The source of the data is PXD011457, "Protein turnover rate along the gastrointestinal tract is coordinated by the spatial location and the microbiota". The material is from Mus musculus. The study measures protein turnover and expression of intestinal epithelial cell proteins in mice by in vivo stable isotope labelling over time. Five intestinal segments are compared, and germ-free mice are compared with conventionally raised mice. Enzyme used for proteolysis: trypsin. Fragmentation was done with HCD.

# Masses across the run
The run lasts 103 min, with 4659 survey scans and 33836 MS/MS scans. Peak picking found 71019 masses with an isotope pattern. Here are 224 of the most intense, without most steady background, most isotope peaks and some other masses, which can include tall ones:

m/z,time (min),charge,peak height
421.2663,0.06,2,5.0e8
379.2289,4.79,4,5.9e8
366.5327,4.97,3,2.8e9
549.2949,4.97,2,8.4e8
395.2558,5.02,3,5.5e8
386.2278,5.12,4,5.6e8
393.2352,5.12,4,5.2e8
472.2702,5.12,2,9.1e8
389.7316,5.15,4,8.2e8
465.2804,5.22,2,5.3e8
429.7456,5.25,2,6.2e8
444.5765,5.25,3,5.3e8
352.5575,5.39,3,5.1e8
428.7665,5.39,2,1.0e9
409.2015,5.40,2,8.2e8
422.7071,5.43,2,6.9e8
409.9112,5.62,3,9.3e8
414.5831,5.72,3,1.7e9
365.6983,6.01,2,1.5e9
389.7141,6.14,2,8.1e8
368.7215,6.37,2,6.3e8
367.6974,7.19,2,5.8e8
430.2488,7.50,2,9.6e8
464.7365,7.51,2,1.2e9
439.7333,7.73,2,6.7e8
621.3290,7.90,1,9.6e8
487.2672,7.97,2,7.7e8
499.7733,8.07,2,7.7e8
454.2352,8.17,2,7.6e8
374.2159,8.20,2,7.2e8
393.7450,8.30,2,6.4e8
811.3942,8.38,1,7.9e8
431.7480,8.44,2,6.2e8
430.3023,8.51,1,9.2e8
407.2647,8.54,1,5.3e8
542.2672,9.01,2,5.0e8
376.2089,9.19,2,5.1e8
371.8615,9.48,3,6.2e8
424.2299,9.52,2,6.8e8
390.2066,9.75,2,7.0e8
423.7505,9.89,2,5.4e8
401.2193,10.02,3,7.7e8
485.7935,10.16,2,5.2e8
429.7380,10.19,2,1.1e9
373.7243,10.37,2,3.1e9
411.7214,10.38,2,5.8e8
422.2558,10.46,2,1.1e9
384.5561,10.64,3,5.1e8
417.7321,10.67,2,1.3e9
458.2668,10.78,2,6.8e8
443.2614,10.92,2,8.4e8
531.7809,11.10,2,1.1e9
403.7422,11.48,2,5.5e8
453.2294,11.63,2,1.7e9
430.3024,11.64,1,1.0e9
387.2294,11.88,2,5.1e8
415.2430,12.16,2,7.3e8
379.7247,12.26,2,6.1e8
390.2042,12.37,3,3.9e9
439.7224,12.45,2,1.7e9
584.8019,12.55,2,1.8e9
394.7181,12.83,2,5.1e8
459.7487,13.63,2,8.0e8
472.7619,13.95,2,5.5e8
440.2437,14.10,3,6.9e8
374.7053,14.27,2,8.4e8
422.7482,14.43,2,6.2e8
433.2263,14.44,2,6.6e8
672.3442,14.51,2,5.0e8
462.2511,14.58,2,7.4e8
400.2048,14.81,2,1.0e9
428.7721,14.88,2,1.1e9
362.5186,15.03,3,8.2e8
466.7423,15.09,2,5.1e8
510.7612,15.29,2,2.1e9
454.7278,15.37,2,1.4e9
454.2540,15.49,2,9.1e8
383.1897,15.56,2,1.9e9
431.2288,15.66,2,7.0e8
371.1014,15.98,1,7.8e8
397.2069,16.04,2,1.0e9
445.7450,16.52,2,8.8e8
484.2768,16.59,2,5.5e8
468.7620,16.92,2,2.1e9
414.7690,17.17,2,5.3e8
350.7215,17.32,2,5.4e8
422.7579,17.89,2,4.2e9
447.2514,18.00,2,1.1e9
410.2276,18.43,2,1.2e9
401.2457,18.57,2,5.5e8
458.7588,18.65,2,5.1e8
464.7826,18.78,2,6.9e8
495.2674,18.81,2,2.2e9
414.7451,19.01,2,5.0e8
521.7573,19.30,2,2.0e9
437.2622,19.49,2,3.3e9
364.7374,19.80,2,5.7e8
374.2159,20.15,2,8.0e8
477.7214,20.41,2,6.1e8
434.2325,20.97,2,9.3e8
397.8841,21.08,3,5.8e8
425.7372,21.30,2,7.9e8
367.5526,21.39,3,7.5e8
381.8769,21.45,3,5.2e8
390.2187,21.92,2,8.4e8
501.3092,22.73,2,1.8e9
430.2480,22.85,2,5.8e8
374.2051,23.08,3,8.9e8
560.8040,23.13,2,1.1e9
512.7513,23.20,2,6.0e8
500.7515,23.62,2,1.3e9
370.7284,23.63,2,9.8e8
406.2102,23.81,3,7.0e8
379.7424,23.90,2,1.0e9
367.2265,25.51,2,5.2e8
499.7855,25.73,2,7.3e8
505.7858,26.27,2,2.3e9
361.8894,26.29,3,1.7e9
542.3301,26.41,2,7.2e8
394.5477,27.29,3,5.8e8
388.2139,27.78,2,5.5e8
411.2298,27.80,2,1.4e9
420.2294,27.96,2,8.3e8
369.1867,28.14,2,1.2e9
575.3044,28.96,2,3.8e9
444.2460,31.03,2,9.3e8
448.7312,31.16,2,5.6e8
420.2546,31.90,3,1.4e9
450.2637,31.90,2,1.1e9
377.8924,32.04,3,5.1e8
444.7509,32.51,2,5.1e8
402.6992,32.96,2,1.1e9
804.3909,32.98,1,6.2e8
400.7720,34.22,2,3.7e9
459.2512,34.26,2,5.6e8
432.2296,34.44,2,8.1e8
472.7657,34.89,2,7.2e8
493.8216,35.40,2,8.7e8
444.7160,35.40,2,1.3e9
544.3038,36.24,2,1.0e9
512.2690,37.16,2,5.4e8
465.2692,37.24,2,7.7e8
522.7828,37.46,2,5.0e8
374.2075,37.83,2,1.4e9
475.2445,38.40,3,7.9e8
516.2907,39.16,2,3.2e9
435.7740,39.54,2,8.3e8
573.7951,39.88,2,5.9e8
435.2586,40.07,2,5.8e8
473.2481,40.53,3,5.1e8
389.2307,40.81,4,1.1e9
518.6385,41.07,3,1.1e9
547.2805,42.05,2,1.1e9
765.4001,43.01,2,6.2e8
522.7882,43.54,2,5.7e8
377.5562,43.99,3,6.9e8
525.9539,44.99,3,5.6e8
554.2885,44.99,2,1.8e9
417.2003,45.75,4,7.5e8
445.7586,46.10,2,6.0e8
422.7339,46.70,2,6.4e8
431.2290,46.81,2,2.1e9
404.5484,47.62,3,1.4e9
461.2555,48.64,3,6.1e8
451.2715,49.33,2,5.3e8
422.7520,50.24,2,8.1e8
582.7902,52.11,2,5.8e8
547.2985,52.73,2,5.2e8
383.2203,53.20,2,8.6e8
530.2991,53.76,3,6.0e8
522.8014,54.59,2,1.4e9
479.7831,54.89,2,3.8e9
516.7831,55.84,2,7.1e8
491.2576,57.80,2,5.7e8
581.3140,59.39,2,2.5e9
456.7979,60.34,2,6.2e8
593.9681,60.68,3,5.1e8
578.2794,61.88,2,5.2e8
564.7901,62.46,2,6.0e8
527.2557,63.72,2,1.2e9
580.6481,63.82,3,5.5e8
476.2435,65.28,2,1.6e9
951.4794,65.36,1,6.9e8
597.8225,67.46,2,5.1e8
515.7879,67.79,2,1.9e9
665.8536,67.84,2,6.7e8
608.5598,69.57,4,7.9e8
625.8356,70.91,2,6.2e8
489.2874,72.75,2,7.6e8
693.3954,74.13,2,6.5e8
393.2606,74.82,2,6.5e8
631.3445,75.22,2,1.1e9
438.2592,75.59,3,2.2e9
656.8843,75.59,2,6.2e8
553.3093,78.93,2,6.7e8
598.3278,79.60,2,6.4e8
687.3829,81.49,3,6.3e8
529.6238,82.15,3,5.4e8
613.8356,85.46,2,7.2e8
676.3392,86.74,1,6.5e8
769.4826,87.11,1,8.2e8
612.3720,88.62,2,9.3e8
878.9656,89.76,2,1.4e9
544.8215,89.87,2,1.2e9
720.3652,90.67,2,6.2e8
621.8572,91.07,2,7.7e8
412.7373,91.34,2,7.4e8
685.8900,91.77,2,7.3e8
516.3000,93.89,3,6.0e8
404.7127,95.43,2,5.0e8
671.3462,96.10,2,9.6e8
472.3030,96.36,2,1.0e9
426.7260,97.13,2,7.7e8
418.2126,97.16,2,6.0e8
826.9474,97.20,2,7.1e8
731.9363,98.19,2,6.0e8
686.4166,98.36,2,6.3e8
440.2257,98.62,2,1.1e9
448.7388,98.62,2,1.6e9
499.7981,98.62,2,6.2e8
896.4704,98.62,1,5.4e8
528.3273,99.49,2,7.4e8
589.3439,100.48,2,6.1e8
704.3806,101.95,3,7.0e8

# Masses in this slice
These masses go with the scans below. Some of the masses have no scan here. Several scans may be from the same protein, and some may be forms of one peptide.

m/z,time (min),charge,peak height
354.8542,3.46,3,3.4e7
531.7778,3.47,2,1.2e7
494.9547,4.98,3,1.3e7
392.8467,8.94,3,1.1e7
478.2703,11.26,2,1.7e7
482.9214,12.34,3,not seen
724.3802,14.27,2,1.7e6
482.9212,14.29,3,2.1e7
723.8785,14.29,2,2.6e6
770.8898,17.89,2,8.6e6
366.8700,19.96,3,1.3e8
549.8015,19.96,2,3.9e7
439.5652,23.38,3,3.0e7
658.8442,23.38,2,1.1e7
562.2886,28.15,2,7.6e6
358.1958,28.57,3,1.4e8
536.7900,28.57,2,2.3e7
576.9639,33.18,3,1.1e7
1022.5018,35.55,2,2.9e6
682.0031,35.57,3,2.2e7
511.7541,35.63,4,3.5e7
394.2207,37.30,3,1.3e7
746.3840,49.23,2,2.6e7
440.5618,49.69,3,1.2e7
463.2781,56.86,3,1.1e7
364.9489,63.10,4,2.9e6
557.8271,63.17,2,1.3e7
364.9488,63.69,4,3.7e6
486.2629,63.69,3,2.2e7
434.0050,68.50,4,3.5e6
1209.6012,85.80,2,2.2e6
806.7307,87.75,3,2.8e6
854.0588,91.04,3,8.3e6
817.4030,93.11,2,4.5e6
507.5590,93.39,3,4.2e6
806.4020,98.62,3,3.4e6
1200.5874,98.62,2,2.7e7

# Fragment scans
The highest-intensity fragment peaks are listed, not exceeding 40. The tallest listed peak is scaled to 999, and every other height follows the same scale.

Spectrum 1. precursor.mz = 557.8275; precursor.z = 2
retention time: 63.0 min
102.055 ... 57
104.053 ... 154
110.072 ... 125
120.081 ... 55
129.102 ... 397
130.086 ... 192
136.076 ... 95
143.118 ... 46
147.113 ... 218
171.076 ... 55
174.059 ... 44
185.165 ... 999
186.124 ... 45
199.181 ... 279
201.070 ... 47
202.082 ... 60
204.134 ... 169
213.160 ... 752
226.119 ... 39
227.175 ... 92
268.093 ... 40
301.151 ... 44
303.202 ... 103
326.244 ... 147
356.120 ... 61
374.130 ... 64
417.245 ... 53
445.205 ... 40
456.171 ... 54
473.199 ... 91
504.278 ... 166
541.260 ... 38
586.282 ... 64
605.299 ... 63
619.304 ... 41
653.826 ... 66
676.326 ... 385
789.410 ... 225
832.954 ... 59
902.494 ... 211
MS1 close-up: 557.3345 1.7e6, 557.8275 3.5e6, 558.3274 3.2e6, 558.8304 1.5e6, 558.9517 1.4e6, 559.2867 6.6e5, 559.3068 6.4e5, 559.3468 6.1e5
Fragment assignments: 147.11 y_1, 204.13 y_2, 303.20 y_3, 417.25 y_4, 504.28 y_5, 619.30 y_6, 676.33 y_7, 789.41 y_8, 902.49 y_9, 213.16 b_2, 326.24 b_3, 129.10 y_1-H2O, 130.09 y_1-NH3, 186.12 y_2-H2O, 301.15 y_6-H2O++, 185.17 a_2, 199.18 int. IL-CO, 202.08 int. SN, 227.18 int. IL, 374.13 int. GDSN
Ranked matches:
  VILIGDSNVGK - 98%

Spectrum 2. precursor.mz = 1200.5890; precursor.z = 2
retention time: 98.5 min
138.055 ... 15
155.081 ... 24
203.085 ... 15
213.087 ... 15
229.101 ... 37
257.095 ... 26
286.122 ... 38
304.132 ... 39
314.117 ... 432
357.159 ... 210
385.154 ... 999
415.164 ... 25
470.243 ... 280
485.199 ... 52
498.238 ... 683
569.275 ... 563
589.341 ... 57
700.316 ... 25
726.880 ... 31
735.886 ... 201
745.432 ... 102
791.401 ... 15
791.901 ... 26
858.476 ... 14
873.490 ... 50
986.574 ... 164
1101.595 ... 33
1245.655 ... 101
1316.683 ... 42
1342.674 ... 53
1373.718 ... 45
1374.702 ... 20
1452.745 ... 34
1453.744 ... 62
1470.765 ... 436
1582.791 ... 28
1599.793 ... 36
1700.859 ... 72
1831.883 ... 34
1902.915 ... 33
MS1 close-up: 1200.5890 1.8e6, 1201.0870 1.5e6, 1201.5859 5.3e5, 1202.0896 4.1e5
Fragment assignments: 589.34 y_5, 745.43 y_7, 873.49 y_8, 986.57 y_9, 1101.60 y_10, 1245.66 y_12, 1316.68 y_13, 1373.72 y_14, 1470.77 y_15, 735.89 y_15++, 1700.86 y_17, 1831.88 y_18, 257.10 b_2, 314.12 b_3, 385.15 b_4, 498.24 b_5, 569.28 b_6, 700.32 b_7, 1452.75 y_15-H2O, 1453.74 y_15-NH3, 726.88 y_15-H2O++, 1582.79 y_16-NH3, 791.40 y_16-H2O++, 791.90 y_16-NH3++, 229.10 a_2, 286.12 a_3, 357.16 a_4, 470.24 a_5, 155.08 int. PG, 203.09 int. AM, 304.13 int. AMT, 485.20 int. PGAGSD
Ranked matches:
  C(pyrocam)IGAIAMTEPGAGSDLQGVRTNAK - 75%

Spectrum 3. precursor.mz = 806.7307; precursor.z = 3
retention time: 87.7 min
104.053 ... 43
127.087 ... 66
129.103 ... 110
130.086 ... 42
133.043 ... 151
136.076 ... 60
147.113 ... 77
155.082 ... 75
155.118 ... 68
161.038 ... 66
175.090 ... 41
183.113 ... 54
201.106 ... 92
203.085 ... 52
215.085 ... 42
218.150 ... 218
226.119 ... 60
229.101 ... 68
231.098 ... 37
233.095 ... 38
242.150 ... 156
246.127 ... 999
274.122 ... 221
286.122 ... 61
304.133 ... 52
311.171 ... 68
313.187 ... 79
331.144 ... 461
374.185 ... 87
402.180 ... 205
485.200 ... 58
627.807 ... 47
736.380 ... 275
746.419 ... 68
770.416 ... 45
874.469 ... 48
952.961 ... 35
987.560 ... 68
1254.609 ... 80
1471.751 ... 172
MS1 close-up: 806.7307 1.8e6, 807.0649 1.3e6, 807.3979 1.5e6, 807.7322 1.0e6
Fragment assignments: 147.11 y_1, 218.15 y_2, 746.42 y_7, 874.47 y_8, 987.56 y_9, 1471.75 y_15, 736.38 y_15++, 274.12 b_2, 331.14 b_3, 402.18 b_4, 129.10 y_1-H2O, 130.09 y_1-NH3, 133.04 a_1, 246.13 a_2, 374.19 a_4, 127.09 int. PG-CO, 155.08 int. PG, 175.09 int. AM-CO, 203.09 int. AM, 215.09 int. MT-H2O, 226.12 int. PGA, 231.10 int. TE, 233.10 int. MT, 242.15 int. LQ, 286.12 int. AMT-H2O, 304.13 int. AMT, 313.19 int. GAIA, 485.20 int. PGAGSD, 104.05 immonium M
Ranked matches:
  C(cam)IGAIAMTEPGAGSDLQGVRTN(deam)AK - 85%

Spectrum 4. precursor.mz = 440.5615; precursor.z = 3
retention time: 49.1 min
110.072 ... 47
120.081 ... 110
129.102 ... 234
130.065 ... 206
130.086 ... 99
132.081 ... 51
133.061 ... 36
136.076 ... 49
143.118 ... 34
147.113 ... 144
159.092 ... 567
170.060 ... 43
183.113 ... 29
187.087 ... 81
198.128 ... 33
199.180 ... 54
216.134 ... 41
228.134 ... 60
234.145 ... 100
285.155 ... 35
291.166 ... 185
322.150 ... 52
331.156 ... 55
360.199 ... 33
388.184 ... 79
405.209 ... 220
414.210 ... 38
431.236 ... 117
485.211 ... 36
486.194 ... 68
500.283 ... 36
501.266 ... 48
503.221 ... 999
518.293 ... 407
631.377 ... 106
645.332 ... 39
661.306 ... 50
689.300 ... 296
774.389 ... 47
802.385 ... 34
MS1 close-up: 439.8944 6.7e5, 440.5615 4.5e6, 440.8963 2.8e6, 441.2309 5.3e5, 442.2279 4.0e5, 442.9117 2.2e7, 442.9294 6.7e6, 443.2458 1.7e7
Fragment assignments: 147.11 y_1, 234.15 y_2, 291.17 y_3, 405.21 y_4, 518.29 y_5, 631.38 y_6, 503.22 b_5, 689.30 b_6, 802.39 b_7, 129.10 y_1-H2O, 130.09 y_1-NH3, 216.13 y_2-H2O, 388.18 y_4-NH3, 500.28 y_5-H2O, 501.27 y_5-NH3, 485.21 b_5-H2O, 486.19 b_5-NH3, 661.31 a_6, 774.39 a_7, 228.13 int. LN, 285.16 int. LNG, 159.09 immonium W
Ranked matches:
  RSGSDWILNGSK - 99%

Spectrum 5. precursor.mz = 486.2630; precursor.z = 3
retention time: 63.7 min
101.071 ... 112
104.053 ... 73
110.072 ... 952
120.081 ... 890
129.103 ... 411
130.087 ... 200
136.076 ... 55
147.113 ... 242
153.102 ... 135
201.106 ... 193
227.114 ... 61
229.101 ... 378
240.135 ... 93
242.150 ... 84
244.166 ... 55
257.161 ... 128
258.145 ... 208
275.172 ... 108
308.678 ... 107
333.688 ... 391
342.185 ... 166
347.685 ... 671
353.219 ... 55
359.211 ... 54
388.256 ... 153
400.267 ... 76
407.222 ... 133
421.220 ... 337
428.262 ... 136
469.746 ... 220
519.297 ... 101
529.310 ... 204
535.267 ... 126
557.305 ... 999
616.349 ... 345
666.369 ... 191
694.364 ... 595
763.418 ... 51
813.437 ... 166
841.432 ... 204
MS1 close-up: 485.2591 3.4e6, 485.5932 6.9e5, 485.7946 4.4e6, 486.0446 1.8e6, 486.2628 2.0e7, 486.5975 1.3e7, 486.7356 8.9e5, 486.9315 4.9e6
Fragment assignments: 147.11 y_1, 275.17 y_2, 388.26 y_3, 519.30 y_4, 616.35 y_5, 308.68 y_5++, 763.42 y_6, 428.26 b_4, 557.31 b_5, 694.36 b_6, 347.69 b_6++, 841.43 b_7, 421.22 b_7++, 469.75 b_8++, 535.27 b_9++, 129.10 y_1-H2O, 130.09 y_1-NH3, 257.16 y_2-H2O, 258.15 y_2-NH3, 227.11 b_2-NH3, 400.27 a_4, 529.31 a_5, 666.37 a_6, 813.44 a_7, 201.11 int. PM-CO, 229.10 int. PM, 242.15 int. LQ, 342.19 int. PML, 101.07 immonium Q, 104.05 immonium M, 110.07 immonium H, 120.08 immonium F
Ranked matches:
  SRALEHFPMLQK - 99%

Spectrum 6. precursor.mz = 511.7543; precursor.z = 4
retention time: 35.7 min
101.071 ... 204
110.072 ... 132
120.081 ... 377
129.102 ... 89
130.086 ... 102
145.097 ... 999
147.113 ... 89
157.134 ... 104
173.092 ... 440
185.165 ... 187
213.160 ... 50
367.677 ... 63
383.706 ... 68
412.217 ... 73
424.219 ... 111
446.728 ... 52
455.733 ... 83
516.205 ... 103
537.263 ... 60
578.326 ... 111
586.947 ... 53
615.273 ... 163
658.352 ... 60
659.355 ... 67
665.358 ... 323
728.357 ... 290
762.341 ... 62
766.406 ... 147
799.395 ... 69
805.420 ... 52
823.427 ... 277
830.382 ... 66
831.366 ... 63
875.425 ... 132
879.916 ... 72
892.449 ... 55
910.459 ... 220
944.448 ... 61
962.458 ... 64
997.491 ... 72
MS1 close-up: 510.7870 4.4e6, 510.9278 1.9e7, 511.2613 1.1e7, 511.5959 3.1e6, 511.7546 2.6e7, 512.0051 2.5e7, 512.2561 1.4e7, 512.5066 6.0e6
Fragment assignments: 147.11 y_1, 578.33 y_5, 665.36 y_6, 766.41 y_7, 383.71 y_7++, 823.43 y_8, 412.22 y_8++, 910.46 y_9, 455.73 y_9++, 997.49 y_10, 830.38 y_15++, 879.92 y_16++, 586.95 y_16+++, 173.09 b_2, 129.10 y_1-H2O, 130.09 y_1-NH3, 805.42 y_8-H2O, 892.45 y_9-H2O, 446.73 y_9-H2O++, 145.10 a_2, 185.17 int. LV-CO, 213.16 int. LV, 516.21 int. ERDD, 120.08 immonium F
Ranked matches:
  TALVERDDFSSGTSSRSTK - 99%

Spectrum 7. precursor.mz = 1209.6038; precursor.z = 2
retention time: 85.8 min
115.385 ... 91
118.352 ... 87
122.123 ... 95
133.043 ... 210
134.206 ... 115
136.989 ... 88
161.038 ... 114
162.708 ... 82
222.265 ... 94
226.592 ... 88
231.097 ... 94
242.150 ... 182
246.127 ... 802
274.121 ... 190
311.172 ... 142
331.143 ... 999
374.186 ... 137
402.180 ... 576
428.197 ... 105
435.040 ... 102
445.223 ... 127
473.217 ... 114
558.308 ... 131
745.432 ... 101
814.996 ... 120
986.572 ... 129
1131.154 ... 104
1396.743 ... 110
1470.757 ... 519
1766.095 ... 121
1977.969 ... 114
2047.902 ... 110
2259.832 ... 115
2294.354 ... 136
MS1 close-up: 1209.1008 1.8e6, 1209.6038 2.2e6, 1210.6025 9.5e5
Fragment assignments: 745.43 y_7, 986.57 y_9, 1470.76 y_15, 274.12 b_2, 331.14 b_3, 402.18 b_4, 133.04 a_1, 246.13 a_2, 374.19 a_4, 231.10 int. TE, 242.15 int. LQ
Ranked matches:
  C(cam)IGAIAMTEPGAGSDLQGVRTNAK via the M+1 peak - 90%

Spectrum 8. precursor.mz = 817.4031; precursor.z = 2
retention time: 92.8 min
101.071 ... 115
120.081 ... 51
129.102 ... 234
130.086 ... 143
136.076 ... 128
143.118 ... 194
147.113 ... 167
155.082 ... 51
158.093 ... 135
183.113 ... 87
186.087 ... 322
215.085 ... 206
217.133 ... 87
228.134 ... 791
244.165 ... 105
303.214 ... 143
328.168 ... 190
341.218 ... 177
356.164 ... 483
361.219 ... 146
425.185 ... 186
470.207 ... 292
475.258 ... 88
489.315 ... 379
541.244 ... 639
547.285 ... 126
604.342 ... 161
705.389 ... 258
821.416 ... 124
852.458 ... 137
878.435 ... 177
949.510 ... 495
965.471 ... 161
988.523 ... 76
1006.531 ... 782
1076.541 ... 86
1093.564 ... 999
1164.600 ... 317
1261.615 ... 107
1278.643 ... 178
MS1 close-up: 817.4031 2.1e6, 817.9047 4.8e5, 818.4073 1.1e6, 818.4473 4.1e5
Fragment assignments: 147.11 y_1, 303.21 y_2, 489.32 y_4, 604.34 y_5, 705.39 y_6, 852.46 y_7, 949.51 y_8, 475.26 y_8++, 1006.53 y_9, 1093.56 y_10, 547.29 y_10++, 1164.60 y_11, 1278.64 y_12, 356.16 b_3, 470.21 b_4, 541.24 b_5, 129.10 y_1-H2O, 130.09 y_1-NH3, 988.52 y_9-H2O, 1076.54 y_10-NH3, 1261.62 y_12-NH3, 215.09 a_2, 328.17 a_3, 155.08 int. GP, 158.09 int. NA-CO, 186.09 int. NA, 228.13 int. IN, 120.08 immonium F
Ranked matches:
  C(pyrocam)VINASGPFTDSVRK - 70%

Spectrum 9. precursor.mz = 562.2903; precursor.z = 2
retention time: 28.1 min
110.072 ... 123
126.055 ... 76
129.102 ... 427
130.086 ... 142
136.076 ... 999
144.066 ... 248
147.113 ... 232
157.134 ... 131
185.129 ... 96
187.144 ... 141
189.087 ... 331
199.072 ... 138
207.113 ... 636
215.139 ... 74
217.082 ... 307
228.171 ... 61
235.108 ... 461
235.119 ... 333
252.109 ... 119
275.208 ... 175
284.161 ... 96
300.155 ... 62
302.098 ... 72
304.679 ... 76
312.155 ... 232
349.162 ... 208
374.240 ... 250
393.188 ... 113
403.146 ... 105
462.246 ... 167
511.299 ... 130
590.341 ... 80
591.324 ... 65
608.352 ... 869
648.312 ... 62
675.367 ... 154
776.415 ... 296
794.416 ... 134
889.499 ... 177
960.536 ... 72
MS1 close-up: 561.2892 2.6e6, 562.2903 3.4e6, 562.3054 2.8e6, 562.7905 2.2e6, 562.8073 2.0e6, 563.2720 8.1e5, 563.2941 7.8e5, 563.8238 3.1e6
Fragment assignments: 147.11 y_1, 374.24 y_3, 511.30 y_4, 608.35 y_5, 304.68 y_5++, 794.42 y_7, 217.08 b_2, 129.10 y_1-H2O, 130.09 y_1-NH3, 591.32 y_5-NH3, 199.07 b_2-H2O, 312.16 b_3-H2O, 189.09 a_2, 157.13 int. IA-CO, 185.13 int. IA, 187.14 int. TI-CO, 215.14 int. TI, 235.12 int. PH, 252.11 int. HN, 300.16 int. IAD, 349.16 int. PHN, 462.25 int. PHNL, 110.07 immonium H
Ranked matches:
  DTIADPHNLK - 99%
Probable second peptide in the scan: YALTGDEVKK/2 at m/z 562.31, with 235.11 b_2, 275.21 y_2, 675.37 y_6, 776.42 y_7, 889.50 y_8, 960.54 y_9

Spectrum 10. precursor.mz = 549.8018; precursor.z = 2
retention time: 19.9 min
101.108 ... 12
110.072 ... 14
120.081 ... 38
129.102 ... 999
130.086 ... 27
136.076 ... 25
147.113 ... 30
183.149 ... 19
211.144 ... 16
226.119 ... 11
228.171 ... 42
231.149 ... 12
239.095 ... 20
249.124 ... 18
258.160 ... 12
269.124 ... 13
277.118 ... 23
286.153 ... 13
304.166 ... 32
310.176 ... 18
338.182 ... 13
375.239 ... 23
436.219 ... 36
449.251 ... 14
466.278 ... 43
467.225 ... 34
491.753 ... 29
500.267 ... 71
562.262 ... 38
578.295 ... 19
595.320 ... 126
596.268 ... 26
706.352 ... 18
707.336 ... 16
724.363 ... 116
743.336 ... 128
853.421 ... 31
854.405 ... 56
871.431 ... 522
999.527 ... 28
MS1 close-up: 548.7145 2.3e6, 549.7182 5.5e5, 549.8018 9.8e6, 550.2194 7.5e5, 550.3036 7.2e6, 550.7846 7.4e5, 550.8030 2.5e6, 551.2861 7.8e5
Fragment assignments: 147.11 y_1, 310.18 y_2, 466.28 y_3, 595.32 y_4, 724.36 y_5, 871.43 y_6, 436.22 y_6++, 999.53 y_7, 500.27 y_7++, 228.17 b_2, 375.24 b_3, 129.10 y_1-H2O, 130.09 y_1-NH3, 449.25 y_3-NH3, 578.30 y_4-NH3, 706.35 y_5-H2O, 707.34 y_5-NH3, 853.42 y_6-H2O, 854.41 y_6-NH3, 491.75 y_7-NH3++, 211.14 b_2-NH3, 249.12 int. FE-CO, 277.12 int. FE, 286.15 int. ER, 562.26 int. FEER, 101.11 immonium K, 120.08 immonium F, 136.08 immonium Y
Ranked matches:
  VKFEERYK - 99%

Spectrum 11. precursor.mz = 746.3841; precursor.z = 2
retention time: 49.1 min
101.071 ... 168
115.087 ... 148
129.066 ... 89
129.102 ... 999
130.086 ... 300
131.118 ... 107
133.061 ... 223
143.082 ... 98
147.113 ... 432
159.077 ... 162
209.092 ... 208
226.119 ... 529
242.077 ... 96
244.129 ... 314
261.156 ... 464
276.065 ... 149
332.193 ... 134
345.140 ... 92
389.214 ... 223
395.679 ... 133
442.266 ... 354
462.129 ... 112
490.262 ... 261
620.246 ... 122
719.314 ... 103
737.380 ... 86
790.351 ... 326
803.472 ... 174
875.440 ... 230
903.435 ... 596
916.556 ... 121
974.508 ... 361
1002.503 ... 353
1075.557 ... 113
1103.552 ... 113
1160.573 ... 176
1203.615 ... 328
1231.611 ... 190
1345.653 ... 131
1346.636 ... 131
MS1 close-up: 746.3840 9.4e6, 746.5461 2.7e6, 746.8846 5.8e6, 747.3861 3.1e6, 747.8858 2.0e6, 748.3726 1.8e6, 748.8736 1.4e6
Fragment assignments: 147.11 y_1, 261.16 y_2, 332.19 y_3, 389.21 y_4, 490.26 y_5, 620.25 b_5, 719.31 b_6, 790.35 b_7, 395.68 b_7++, 903.44 b_8, 1002.50 b_9, 1103.55 b_10, 1160.57 b_11, 1231.61 b_12, 1345.65 b_13, 129.10 y_1-H2O, 130.09 y_1-NH3, 244.13 y_2-NH3, 875.44 a_8, 974.51 a_9, 1075.56 a_10, 1203.62 a_12, 737.38 prec-H2O++, 101.07 int. GA-CO, 129.07 int. GA, 159.08 int. TG
Ranked matches:
  (ac)-SSC(cam)SRVALVTGANK - 99%

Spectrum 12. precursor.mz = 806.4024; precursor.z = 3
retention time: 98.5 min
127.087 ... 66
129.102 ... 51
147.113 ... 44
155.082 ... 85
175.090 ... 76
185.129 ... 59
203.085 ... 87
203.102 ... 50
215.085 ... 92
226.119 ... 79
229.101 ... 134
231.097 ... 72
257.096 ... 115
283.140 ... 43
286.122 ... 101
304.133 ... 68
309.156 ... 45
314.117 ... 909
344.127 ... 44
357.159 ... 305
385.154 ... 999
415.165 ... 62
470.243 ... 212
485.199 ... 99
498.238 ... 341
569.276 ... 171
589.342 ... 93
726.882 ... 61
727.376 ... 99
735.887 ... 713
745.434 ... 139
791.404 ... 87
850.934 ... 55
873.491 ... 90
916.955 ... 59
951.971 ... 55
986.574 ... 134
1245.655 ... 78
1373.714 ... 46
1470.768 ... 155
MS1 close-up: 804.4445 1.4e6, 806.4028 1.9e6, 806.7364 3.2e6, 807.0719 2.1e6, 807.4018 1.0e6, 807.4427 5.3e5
Compared with scan 3, this peptide measures about 0.98 Da lighter. Recurring here: that scan's y_1. Shifted by that mass, divided by the ion's charge: scan 3's y_7 to 745.43, y_8 to 873.49, y_9 to 986.57, y_15 to 1470.77, y_15++ to 735.89.
Fragment assignments: 147.11 y_1, 589.34 y_5, 745.43 y_7, 873.49 y_8, 986.57 y_9, 1245.66 y_12, 1373.71 y_14, 1470.77 y_15, 735.89 y_15++, 850.93 y_17++, 951.97 y_19++, 129.10 y_1-H2O, 726.88 y_15-H2O++, 727.38 y_15-NH3++, 791.40 y_16-H2O++, 226.12 int. PGA, 283.14 int. PGAG, 286.12 int. AMT-H2O, 304.13 int. AMT, 485.20 int. PGAGSD
Ranked matches:
  C(cam)IGAIAMTEPGAGSDLQGVRTNAK - 90%

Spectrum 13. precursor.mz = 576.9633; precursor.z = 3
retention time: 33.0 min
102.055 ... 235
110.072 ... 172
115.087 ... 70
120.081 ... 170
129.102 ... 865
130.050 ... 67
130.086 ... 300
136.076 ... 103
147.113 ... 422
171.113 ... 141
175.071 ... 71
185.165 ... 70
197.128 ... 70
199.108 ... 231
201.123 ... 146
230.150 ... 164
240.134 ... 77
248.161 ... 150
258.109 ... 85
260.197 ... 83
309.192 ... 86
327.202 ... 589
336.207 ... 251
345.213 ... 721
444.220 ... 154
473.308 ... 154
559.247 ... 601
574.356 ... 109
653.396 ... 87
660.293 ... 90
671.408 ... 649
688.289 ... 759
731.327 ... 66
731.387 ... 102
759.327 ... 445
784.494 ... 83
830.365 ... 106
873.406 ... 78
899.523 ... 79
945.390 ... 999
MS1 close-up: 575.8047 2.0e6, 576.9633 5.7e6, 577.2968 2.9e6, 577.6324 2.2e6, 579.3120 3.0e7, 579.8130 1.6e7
Fragment assignments: 147.11 y_1, 248.16 y_2, 345.21 y_3, 473.31 y_4, 574.36 y_5, 671.41 y_6, 336.21 y_6++, 784.49 y_7, 899.52 y_8, 444.22 b_4, 559.25 b_5, 688.29 b_6, 759.33 b_7, 830.37 b_8, 945.39 b_9, 129.10 y_1-H2O, 130.09 y_1-NH3, 230.15 y_2-H2O, 327.20 y_3-H2O, 653.40 y_6-H2O, 660.29 a_6, 731.33 a_7, 171.11 int. PT-CO, 199.11 int. PT, 258.11 int. AAD, 102.06 immonium E
Ranked matches:
  RSAEDEAADLPTKPTK - 99%

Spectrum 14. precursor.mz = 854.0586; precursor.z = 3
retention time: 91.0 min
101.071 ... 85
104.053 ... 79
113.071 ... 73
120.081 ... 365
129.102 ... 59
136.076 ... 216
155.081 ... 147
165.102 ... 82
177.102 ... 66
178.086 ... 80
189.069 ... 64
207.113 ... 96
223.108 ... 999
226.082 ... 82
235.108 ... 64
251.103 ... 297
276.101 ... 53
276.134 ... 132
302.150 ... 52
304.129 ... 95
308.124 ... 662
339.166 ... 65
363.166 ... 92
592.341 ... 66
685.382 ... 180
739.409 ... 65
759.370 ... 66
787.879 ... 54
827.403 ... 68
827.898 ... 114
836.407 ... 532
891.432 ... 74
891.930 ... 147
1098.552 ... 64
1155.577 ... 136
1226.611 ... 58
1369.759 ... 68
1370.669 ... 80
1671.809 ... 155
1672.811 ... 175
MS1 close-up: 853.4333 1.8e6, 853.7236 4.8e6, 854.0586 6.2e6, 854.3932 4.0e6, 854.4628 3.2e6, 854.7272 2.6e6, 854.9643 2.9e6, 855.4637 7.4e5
Fragment assignments: no assignments
Ranked matches: no reliable match

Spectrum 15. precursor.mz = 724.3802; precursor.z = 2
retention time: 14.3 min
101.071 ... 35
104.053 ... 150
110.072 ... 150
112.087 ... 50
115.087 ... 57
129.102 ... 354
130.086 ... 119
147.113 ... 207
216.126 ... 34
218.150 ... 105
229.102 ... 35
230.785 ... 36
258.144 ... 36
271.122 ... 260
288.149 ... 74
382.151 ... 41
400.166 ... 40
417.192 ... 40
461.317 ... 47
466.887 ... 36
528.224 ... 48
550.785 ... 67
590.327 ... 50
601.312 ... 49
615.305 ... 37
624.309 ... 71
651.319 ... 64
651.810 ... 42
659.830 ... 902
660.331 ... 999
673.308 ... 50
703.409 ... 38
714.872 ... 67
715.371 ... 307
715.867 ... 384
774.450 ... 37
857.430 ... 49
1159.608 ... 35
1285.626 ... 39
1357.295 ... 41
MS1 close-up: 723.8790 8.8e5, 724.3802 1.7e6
Fragment assignments: 147.11 y_1, 218.15 y_2, 590.33 y_5, 703.41 y_6, 774.45 y_7, 1159.61 y_10, 288.15 b_2, 417.19 b_3, 673.31 b_5, 857.43 b_7, 550.79 b_9++, 615.31 b_10++, 129.10 y_1-H2O, 130.09 y_1-NH3, 271.12 b_2-NH3, 400.17 b_3-NH3, 528.22 b_4-NH3, 714.87 prec-H2O++, 715.37 prec-NH3++, 101.07 immonium Q, 104.05 immonium M, 112.09 immonium R-NH3, 715.87 prec-NH3++ iso1
Ranked matches:
  MREQQALSREAK via the M+1 peak - 99%

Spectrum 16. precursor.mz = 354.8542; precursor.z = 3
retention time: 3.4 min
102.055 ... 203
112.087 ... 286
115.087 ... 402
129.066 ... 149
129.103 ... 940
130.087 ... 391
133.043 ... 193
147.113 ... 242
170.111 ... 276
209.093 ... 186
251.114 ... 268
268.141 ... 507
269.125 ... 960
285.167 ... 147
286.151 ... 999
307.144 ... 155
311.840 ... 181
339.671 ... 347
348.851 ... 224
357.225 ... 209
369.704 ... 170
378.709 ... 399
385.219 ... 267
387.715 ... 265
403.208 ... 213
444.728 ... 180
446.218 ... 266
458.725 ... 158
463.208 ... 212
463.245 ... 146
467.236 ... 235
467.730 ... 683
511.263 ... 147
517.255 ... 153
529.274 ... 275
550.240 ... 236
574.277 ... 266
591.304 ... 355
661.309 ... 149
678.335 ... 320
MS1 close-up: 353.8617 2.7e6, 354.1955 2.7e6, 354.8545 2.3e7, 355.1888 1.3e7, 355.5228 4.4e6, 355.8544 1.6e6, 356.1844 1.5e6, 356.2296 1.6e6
Fragment assignments: 147.11 y_1, 307.14 y_2, 463.25 y_3, 591.30 y_5, 678.34 y_6, 339.67 y_6++, 311.84 y_8+++, 286.15 b_2, 385.22 b_3, 529.27 b_5, 378.71 b_7++, 458.73 b_8++, 129.10 y_1-H2O, 130.09 y_1-NH3, 446.22 y_3-NH3, 517.26 y_4-NH3, 574.28 y_5-NH3, 661.31 y_6-NH3, 268.14 b_2-H2O, 269.13 b_2-NH3, 511.26 b_5-H2O, 369.70 b_7-H2O++, 102.06 a_1, 357.23 a_3, 348.85 prec-H2O+++, 129.07 int. GA, 285.17 int. GAR, 112.09 immonium R-NH3, 133.04 immonium C(cam)
Ranked matches:
  ERVSGARC(cam)K - 99%

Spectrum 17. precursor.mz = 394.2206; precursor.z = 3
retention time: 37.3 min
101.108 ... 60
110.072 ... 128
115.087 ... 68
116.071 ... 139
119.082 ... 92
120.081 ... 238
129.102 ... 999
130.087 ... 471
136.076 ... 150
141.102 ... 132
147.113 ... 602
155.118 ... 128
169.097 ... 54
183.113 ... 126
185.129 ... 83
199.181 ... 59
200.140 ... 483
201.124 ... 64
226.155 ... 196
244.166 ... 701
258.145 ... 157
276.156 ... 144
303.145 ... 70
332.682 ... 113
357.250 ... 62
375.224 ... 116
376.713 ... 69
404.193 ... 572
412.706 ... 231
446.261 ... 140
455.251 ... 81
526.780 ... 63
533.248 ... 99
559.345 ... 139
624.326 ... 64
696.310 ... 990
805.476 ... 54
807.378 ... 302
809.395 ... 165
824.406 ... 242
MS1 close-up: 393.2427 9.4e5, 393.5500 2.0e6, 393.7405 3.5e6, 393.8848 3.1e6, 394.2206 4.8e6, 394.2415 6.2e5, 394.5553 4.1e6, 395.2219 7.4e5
Fragment assignments: 147.11 y_1, 244.17 y_2, 357.25 y_3, 526.78 y_8++, 824.41 b_6, 412.71 b_6++, 129.10 y_1-H2O, 130.09 y_1-NH3, 226.16 y_2-H2O, 455.25 y_4-NH3, 807.38 b_6-NH3, 404.19 b_6-NH3++, 101.11 a_1, 533.25 int. RNFD, 120.08 immonium F, 136.08 immonium Y
Ranked matches:
  KYRNFDIPK - 99%

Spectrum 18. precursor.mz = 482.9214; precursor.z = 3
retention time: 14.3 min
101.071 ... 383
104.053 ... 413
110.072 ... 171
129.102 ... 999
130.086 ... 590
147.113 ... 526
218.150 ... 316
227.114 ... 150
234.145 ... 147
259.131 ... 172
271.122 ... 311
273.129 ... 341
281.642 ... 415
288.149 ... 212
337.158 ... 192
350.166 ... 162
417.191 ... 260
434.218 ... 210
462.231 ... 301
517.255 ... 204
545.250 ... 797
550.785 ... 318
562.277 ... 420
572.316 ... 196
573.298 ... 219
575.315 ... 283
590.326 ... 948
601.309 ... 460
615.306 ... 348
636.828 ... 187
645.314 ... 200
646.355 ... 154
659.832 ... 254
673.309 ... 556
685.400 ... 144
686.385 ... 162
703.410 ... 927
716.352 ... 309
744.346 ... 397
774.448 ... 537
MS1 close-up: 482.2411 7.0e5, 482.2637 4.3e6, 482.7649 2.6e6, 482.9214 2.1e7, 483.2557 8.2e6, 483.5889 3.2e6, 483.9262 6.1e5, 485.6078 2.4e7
Fragment assignments: 147.11 y_1, 218.15 y_2, 590.33 y_5, 703.41 y_6, 774.45 y_7, 288.15 b_2, 417.19 b_3, 545.25 b_4, 273.13 b_4++, 673.31 b_5, 337.16 b_5++, 744.35 b_6, 550.79 b_9++, 615.31 b_10++, 129.10 y_1-H2O, 130.09 y_1-NH3, 572.32 y_5-H2O, 573.30 y_5-NH3, 685.40 y_6-H2O, 686.39 y_6-NH3, 271.12 b_2-NH3, 517.26 a_4, 645.31 a_5, 716.35 a_6, 101.07 immonium Q, 104.05 immonium M
Ranked matches:
  MREQQALSREAK - 99%

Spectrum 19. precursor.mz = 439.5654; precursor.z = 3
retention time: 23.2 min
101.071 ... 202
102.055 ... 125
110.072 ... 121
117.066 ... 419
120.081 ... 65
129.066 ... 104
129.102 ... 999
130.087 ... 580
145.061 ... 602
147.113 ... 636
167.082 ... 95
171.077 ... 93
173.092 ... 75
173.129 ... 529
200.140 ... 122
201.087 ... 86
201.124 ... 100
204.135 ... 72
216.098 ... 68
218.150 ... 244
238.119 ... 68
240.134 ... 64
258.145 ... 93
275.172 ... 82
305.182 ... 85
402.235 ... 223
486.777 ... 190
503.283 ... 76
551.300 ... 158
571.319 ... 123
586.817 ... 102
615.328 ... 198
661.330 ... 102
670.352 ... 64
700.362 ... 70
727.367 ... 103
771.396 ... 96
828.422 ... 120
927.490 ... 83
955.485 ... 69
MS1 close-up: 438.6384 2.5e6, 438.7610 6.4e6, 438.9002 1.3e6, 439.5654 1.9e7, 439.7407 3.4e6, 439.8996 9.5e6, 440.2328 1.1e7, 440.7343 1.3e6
Fragment assignments: 147.11 y_1, 218.15 y_2, 305.18 y_3, 402.24 y_4, 503.28 y_5, 486.78 y_9++, 551.30 y_10++, 586.82 y_11++, 615.33 y_12++, 145.06 b_2, 216.10 b_3, 129.10 y_1-H2O, 130.09 y_1-NH3, 200.14 y_2-H2O, 201.12 y_2-NH3, 117.07 a_2, 101.07 int. GA-CO, 129.07 int. GA, 173.09 int. AE-CO, 201.09 int. AE, 102.06 immonium E
Ranked matches:
  SGAEARLETPSAK - 99%

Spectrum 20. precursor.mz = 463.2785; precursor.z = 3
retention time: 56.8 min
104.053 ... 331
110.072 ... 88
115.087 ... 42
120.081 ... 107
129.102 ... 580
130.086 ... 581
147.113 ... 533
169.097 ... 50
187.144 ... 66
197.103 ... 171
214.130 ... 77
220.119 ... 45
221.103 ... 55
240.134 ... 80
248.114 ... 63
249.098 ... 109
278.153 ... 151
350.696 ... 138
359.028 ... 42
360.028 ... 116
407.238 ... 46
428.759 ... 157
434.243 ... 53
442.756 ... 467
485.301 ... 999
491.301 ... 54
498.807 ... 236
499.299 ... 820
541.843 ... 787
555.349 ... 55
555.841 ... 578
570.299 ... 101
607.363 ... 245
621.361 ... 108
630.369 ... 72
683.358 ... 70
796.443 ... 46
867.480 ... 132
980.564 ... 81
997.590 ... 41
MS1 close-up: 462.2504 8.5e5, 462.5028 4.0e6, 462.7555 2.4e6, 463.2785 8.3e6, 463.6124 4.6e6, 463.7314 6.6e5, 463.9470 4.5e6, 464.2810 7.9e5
Fragment assignments: 147.11 y_1, 278.15 y_2, 214.13 b_2, 350.70 b_7++, 407.24 b_8++, 442.76 b_9++, 997.59 b_10, 499.30 b_10++, 555.84 b_11++, 621.36 b_12++, 129.10 y_1-H2O, 130.09 y_1-NH3, 197.10 b_2-NH3, 683.36 b_7-NH3, 796.44 b_8-NH3, 867.48 b_9-NH3, 434.24 b_9-NH3++, 980.56 b_10-NH3, 104.05 immonium M
Ranked matches:
  GRVSGSRLAILMK - 99%

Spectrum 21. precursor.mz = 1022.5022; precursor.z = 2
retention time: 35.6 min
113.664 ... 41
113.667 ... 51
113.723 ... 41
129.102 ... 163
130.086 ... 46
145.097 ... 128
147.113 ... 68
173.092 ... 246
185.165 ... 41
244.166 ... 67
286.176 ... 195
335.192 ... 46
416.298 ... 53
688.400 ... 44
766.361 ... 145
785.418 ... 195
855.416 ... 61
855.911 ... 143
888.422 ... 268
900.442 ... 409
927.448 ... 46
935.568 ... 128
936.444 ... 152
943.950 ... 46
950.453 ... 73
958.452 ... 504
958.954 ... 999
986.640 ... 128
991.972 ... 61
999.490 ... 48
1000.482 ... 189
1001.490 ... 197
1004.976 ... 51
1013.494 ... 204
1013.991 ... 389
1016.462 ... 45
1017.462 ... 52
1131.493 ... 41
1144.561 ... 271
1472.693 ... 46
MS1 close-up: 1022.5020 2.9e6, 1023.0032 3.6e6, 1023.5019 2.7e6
Fragment assignments: 147.11 y_1, 335.19 y_3, 1144.56 y_11, 173.09 b_2, 286.18 b_3, 785.42 b_7, 900.44 b_8, 855.42 b_16++, 129.10 y_1-H2O, 130.09 y_1-NH3, 927.45 y_17-H2O++, 145.10 a_2, 1013.49 prec-H2O++, 1013.99 prec-NH3++
Ranked matches:
  TALVERDDFSSGTSSRSTK - 90%

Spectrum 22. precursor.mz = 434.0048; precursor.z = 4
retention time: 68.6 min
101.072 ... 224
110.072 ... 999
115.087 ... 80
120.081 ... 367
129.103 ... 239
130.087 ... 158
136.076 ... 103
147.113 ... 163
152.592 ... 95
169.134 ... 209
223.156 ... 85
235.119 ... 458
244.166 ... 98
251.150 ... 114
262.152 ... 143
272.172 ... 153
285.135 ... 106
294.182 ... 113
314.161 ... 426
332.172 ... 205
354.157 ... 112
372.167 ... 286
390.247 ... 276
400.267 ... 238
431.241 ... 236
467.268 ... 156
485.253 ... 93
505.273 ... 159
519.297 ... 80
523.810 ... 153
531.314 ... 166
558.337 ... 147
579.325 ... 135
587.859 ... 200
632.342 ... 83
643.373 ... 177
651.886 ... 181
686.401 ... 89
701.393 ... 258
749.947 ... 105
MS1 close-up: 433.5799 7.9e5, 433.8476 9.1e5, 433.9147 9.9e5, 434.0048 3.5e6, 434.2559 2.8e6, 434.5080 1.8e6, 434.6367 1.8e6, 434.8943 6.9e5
Fragment assignments: 147.11 y_1, 400.27 y_3, 558.34 y_5, 531.31 y_9++, 587.86 y_10++, 651.89 y_11++, 749.95 y_13++, 235.12 b_2, 332.17 b_3, 431.24 b_4, 129.10 y_1-H2O, 130.09 y_1-NH3, 643.37 y_11-NH3++, 314.16 b_3-H2O, 294.18 int. PPV, 101.07 immonium Q, 110.07 immonium H, 120.08 immonium F
Ranked matches:
  HPPVQLSRFISAPRK - 99%

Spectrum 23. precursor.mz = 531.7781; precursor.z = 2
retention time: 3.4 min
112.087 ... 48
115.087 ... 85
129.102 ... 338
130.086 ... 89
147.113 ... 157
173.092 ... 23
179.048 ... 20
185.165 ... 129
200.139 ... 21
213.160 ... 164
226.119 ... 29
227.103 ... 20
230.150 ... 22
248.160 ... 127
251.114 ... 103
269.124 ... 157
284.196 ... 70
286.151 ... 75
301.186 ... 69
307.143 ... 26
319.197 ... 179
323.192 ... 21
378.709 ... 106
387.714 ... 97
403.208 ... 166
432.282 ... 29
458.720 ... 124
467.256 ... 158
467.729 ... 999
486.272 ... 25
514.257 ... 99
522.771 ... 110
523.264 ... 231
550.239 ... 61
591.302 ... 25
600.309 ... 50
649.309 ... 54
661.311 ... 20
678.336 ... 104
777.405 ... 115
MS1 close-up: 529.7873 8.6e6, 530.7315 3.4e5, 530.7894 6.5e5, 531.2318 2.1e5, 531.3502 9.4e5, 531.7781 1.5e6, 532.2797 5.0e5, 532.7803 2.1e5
The same neutral mass as scan 16, in a different charge state and at about the same time. Recurring here: scan 16's b_2, b_7++, b_8++, y_1, y_2, y_5 and y_6.
Fragment assignments: 147.11 y_1, 307.14 y_2, 591.30 y_5, 678.34 y_6, 777.41 y_7, 467.26 y_8++, 286.15 b_2, 600.31 b_6, 378.71 b_7++, 458.72 b_8++, 129.10 y_1-H2O, 130.09 y_1-NH3, 661.31 y_6-NH3, 269.12 b_2-NH3, 522.77 prec-H2O++, 523.26 prec-NH3++, 112.09 immonium R-NH3
Ranked matches:
  ERVSGARC(cam)K - 99%

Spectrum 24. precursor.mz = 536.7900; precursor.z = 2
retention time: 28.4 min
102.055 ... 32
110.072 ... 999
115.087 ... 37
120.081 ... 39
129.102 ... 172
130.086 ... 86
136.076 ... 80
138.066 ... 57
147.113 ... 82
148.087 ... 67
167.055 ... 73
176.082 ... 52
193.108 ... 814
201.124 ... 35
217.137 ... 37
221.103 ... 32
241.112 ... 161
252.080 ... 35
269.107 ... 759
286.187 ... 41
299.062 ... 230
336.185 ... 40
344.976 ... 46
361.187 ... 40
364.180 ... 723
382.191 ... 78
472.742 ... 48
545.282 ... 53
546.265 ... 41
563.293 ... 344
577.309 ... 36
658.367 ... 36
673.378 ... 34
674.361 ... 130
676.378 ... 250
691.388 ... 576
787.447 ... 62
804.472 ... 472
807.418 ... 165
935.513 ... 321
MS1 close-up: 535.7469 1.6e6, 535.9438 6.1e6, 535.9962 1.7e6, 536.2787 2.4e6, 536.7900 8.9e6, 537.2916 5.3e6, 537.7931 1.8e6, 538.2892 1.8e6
Fragment assignments: 147.11 y_1, 691.39 y_6, 804.47 y_7, 935.51 y_8, 269.11 b_2, 382.19 b_3, 129.10 y_1-H2O, 130.09 y_1-NH3, 286.19 y_2-NH3, 577.31 y_5-NH3, 673.38 y_6-H2O, 674.36 y_6-NH3, 787.45 y_7-NH3, 364.18 b_3-H2O, 241.11 a_2, 545.28 int. PSGFR, 110.07 immonium H, 120.08 immonium F
Ranked matches:
  HMLPSGFRK - 99%

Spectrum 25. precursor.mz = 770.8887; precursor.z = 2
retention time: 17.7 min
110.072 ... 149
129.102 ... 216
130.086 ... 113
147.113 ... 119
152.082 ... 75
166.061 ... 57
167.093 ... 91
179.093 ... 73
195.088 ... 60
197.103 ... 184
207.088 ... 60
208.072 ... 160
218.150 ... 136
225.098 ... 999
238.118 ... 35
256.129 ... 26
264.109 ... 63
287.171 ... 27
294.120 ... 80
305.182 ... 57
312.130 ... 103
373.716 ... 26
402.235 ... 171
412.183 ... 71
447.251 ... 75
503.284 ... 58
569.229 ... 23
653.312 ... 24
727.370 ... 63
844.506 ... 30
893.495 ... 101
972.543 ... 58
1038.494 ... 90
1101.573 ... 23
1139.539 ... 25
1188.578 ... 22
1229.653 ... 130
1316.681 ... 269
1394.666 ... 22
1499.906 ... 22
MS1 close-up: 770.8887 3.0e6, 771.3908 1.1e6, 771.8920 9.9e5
Against scan 19, this peptide measures about 224.09 Da heavier. The peaks in common include scan 19's y_1, y_2, y_3, y_4 and y_5. Shifted by that mass, divided by the ion's charge: scan 19's y_12++ to 727.37 (y_14++ here).
Fragment assignments: 147.11 y_1, 218.15 y_2, 305.18 y_3, 402.24 y_4, 503.28 y_5, 972.54 y_9, 1229.65 y_12, 1316.68 y_13, 727.37 y_14++, 225.10 b_2, 312.13 b_3, 569.23 b_6, 1038.49 b_10, 1139.54 b_11, 1394.67 b_14, 129.10 y_1-H2O, 130.09 y_1-NH3, 287.17 y_3-H2O, 207.09 b_2-H2O, 294.12 b_3-H2O, 653.31 b_13-H2O++, 197.10 a_2, 238.12 int. PSA-H2O, 256.13 int. PSA, 110.07 immonium H
Ranked matches:
  SHSGAEARLETPSAK - 99%

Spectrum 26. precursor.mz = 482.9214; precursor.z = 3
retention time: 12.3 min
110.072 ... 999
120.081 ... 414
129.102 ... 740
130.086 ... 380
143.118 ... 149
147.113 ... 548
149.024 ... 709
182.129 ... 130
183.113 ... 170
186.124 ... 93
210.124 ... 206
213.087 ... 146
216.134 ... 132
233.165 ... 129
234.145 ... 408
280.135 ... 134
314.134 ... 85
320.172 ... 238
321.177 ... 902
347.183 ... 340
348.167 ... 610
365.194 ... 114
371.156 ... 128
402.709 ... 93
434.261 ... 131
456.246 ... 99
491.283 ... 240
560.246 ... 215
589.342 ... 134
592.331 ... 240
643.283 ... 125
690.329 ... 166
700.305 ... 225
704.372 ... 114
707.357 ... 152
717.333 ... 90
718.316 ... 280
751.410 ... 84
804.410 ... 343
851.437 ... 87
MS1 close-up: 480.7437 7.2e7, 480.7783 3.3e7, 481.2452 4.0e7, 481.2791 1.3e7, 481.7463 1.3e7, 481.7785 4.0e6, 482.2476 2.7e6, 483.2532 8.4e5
Fragment assignments: no assignments
Ranked matches: no confident match

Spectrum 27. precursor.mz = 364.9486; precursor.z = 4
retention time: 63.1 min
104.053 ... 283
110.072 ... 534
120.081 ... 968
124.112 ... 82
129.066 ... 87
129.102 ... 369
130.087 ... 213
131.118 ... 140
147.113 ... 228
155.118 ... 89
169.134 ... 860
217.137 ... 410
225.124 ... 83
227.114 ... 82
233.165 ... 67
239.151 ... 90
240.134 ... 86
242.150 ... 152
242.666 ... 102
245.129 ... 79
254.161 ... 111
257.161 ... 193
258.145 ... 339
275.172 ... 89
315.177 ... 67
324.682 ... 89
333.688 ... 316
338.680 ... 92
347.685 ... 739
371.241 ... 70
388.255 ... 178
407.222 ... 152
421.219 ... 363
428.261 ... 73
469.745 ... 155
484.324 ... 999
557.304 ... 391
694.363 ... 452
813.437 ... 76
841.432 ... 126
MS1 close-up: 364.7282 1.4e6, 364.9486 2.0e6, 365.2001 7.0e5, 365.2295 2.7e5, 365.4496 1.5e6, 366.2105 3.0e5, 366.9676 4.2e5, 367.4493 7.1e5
The same neutral mass as scan 5, at another charge. Recurring here: scan 5's b_6, b_6++, b_7, b_7++, b_8++, y_1, y_2 and y_3.
Fragment assignments: 147.11 y_1, 275.17 y_2, 388.26 y_3, 315.18 b_3, 428.26 b_4, 557.30 b_5, 694.36 b_6, 347.69 b_6++, 841.43 b_7, 421.22 b_7++, 469.75 b_8++, 129.10 y_1-H2O, 130.09 y_1-NH3, 257.16 y_2-H2O, 258.15 y_2-NH3, 227.11 b_2-NH3, 338.68 b_6-H2O++, 813.44 a_7, 242.15 int. LQ, 245.13 int. FP, 104.05 immonium M, 110.07 immonium H, 120.08 immonium F
Ranked matches:
  SRALEHFPMLQK - 99%

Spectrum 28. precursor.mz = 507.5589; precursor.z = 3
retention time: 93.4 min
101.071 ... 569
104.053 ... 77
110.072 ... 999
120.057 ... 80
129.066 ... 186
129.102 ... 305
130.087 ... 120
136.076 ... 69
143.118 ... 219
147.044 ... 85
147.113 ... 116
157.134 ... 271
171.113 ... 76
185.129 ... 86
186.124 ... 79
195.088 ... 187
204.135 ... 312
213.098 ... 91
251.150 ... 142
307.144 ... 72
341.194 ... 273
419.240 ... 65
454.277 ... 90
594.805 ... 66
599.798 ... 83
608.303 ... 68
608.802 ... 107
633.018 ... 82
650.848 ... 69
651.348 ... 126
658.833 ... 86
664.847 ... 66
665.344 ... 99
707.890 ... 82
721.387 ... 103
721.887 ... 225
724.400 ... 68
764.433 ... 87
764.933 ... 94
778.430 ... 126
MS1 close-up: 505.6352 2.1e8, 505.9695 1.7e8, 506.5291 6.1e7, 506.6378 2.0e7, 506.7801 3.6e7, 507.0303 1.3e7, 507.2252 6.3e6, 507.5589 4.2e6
Fragment assignments: no assignments
Ranked matches: none found

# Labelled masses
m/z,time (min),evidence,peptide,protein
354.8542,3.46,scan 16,ERVSGARC(cam)K,Gpd2
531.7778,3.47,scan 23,ERVSGARC(cam)K,Gpd2
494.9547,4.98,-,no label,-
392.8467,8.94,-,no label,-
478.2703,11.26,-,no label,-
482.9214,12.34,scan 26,no label,-
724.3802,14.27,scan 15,MREQQALSREAK via the M+1 peak,Colgalt1
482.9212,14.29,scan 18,MREQQALSREAK,Colgalt1
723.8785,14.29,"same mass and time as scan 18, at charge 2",MREQQALSREAK,Colgalt1
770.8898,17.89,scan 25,SHSGAEARLETPSAK,Acadl
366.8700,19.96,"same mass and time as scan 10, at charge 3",VKFEERYK,Rpl27
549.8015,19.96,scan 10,VKFEERYK,Rpl27
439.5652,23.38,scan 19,SGAEARLETPSAK,Acadl
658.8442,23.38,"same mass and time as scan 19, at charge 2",SGAEARLETPSAK,Acadl
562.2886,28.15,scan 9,DTIADPHNLK,Fahd2a
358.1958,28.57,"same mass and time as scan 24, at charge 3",HMLPSGFRK,Rpl32
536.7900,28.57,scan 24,HMLPSGFRK,Rpl32
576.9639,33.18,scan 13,RSAEDEAADLPTKPTK,Pcnp
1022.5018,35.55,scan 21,TALVERDDFSSGTSSRSTK,Gpd2
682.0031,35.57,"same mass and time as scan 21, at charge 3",TALVERDDFSSGTSSRSTK,Gpd2
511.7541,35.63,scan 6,TALVERDDFSSGTSSRSTK,Gpd2
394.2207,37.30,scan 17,KYRNFDIPK,Clic4
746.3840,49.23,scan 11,(ac)-SSC(cam)SRVALVTGANK,Cbr3
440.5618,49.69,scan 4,RSGSDWILNGSK,Acadl
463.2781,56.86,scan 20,GRVSGSRLAILMK,Gpd2
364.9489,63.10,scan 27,SRALEHFPMLQK,Gpd2
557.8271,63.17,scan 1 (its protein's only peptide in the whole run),VILIGDSNVGK,Rab19 (rests on one peptide)
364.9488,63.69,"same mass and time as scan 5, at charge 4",SRALEHFPMLQK,Gpd2
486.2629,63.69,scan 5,SRALEHFPMLQK,Gpd2
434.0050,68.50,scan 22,HPPVQLSRFISAPRK,Colgalt1
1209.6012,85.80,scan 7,C(cam)IGAIAMTEPGAGSDLQGVRTNAK via the M+1 peak,Acadl
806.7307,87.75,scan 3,C(cam)IGAIAMTEPGAGSDLQGVRTN(deam)AK,Acadl
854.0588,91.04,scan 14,no label,-
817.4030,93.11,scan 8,C(pyrocam)VINASGPFTDSVRK (uncertain),"Gpd2, if the peptide is right"
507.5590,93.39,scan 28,no label,-
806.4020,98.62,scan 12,C(cam)IGAIAMTEPGAGSDLQGVRTNAK,Acadl
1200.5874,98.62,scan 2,C(pyrocam)IGAIAMTEPGAGSDLQGVRTNAK (uncertain),"Acadl, if the peptide is right"

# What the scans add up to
- Scans 3, 4, 7, 12, 19 and 25: 4 peptides of Long-chain specific acyl-CoA dehydrogenase, mitochondrial (Acadl, P51174). These scans cover residues 28-42 and 166-201 of its 430 residues. Scan 2 may belong here too.
- Scans 5, 6, 16, 20, 21, 23 and 27: 4 peptides of Glycerol-3-phosphate dehydrogenase, mitochondrial (Gpd2, Q64521). These scans cover residues 95-113, 198-209, 263-271 and 694-706 of its 727 residues. Scan 8 may belong here too.
- Scans 15, 18 and 22: 2 peptides of Procollagen galactosyltransferase 1 (Colgalt1, Q8K297). These scans cover residues 314-328 and 589-600 of its 617 residues.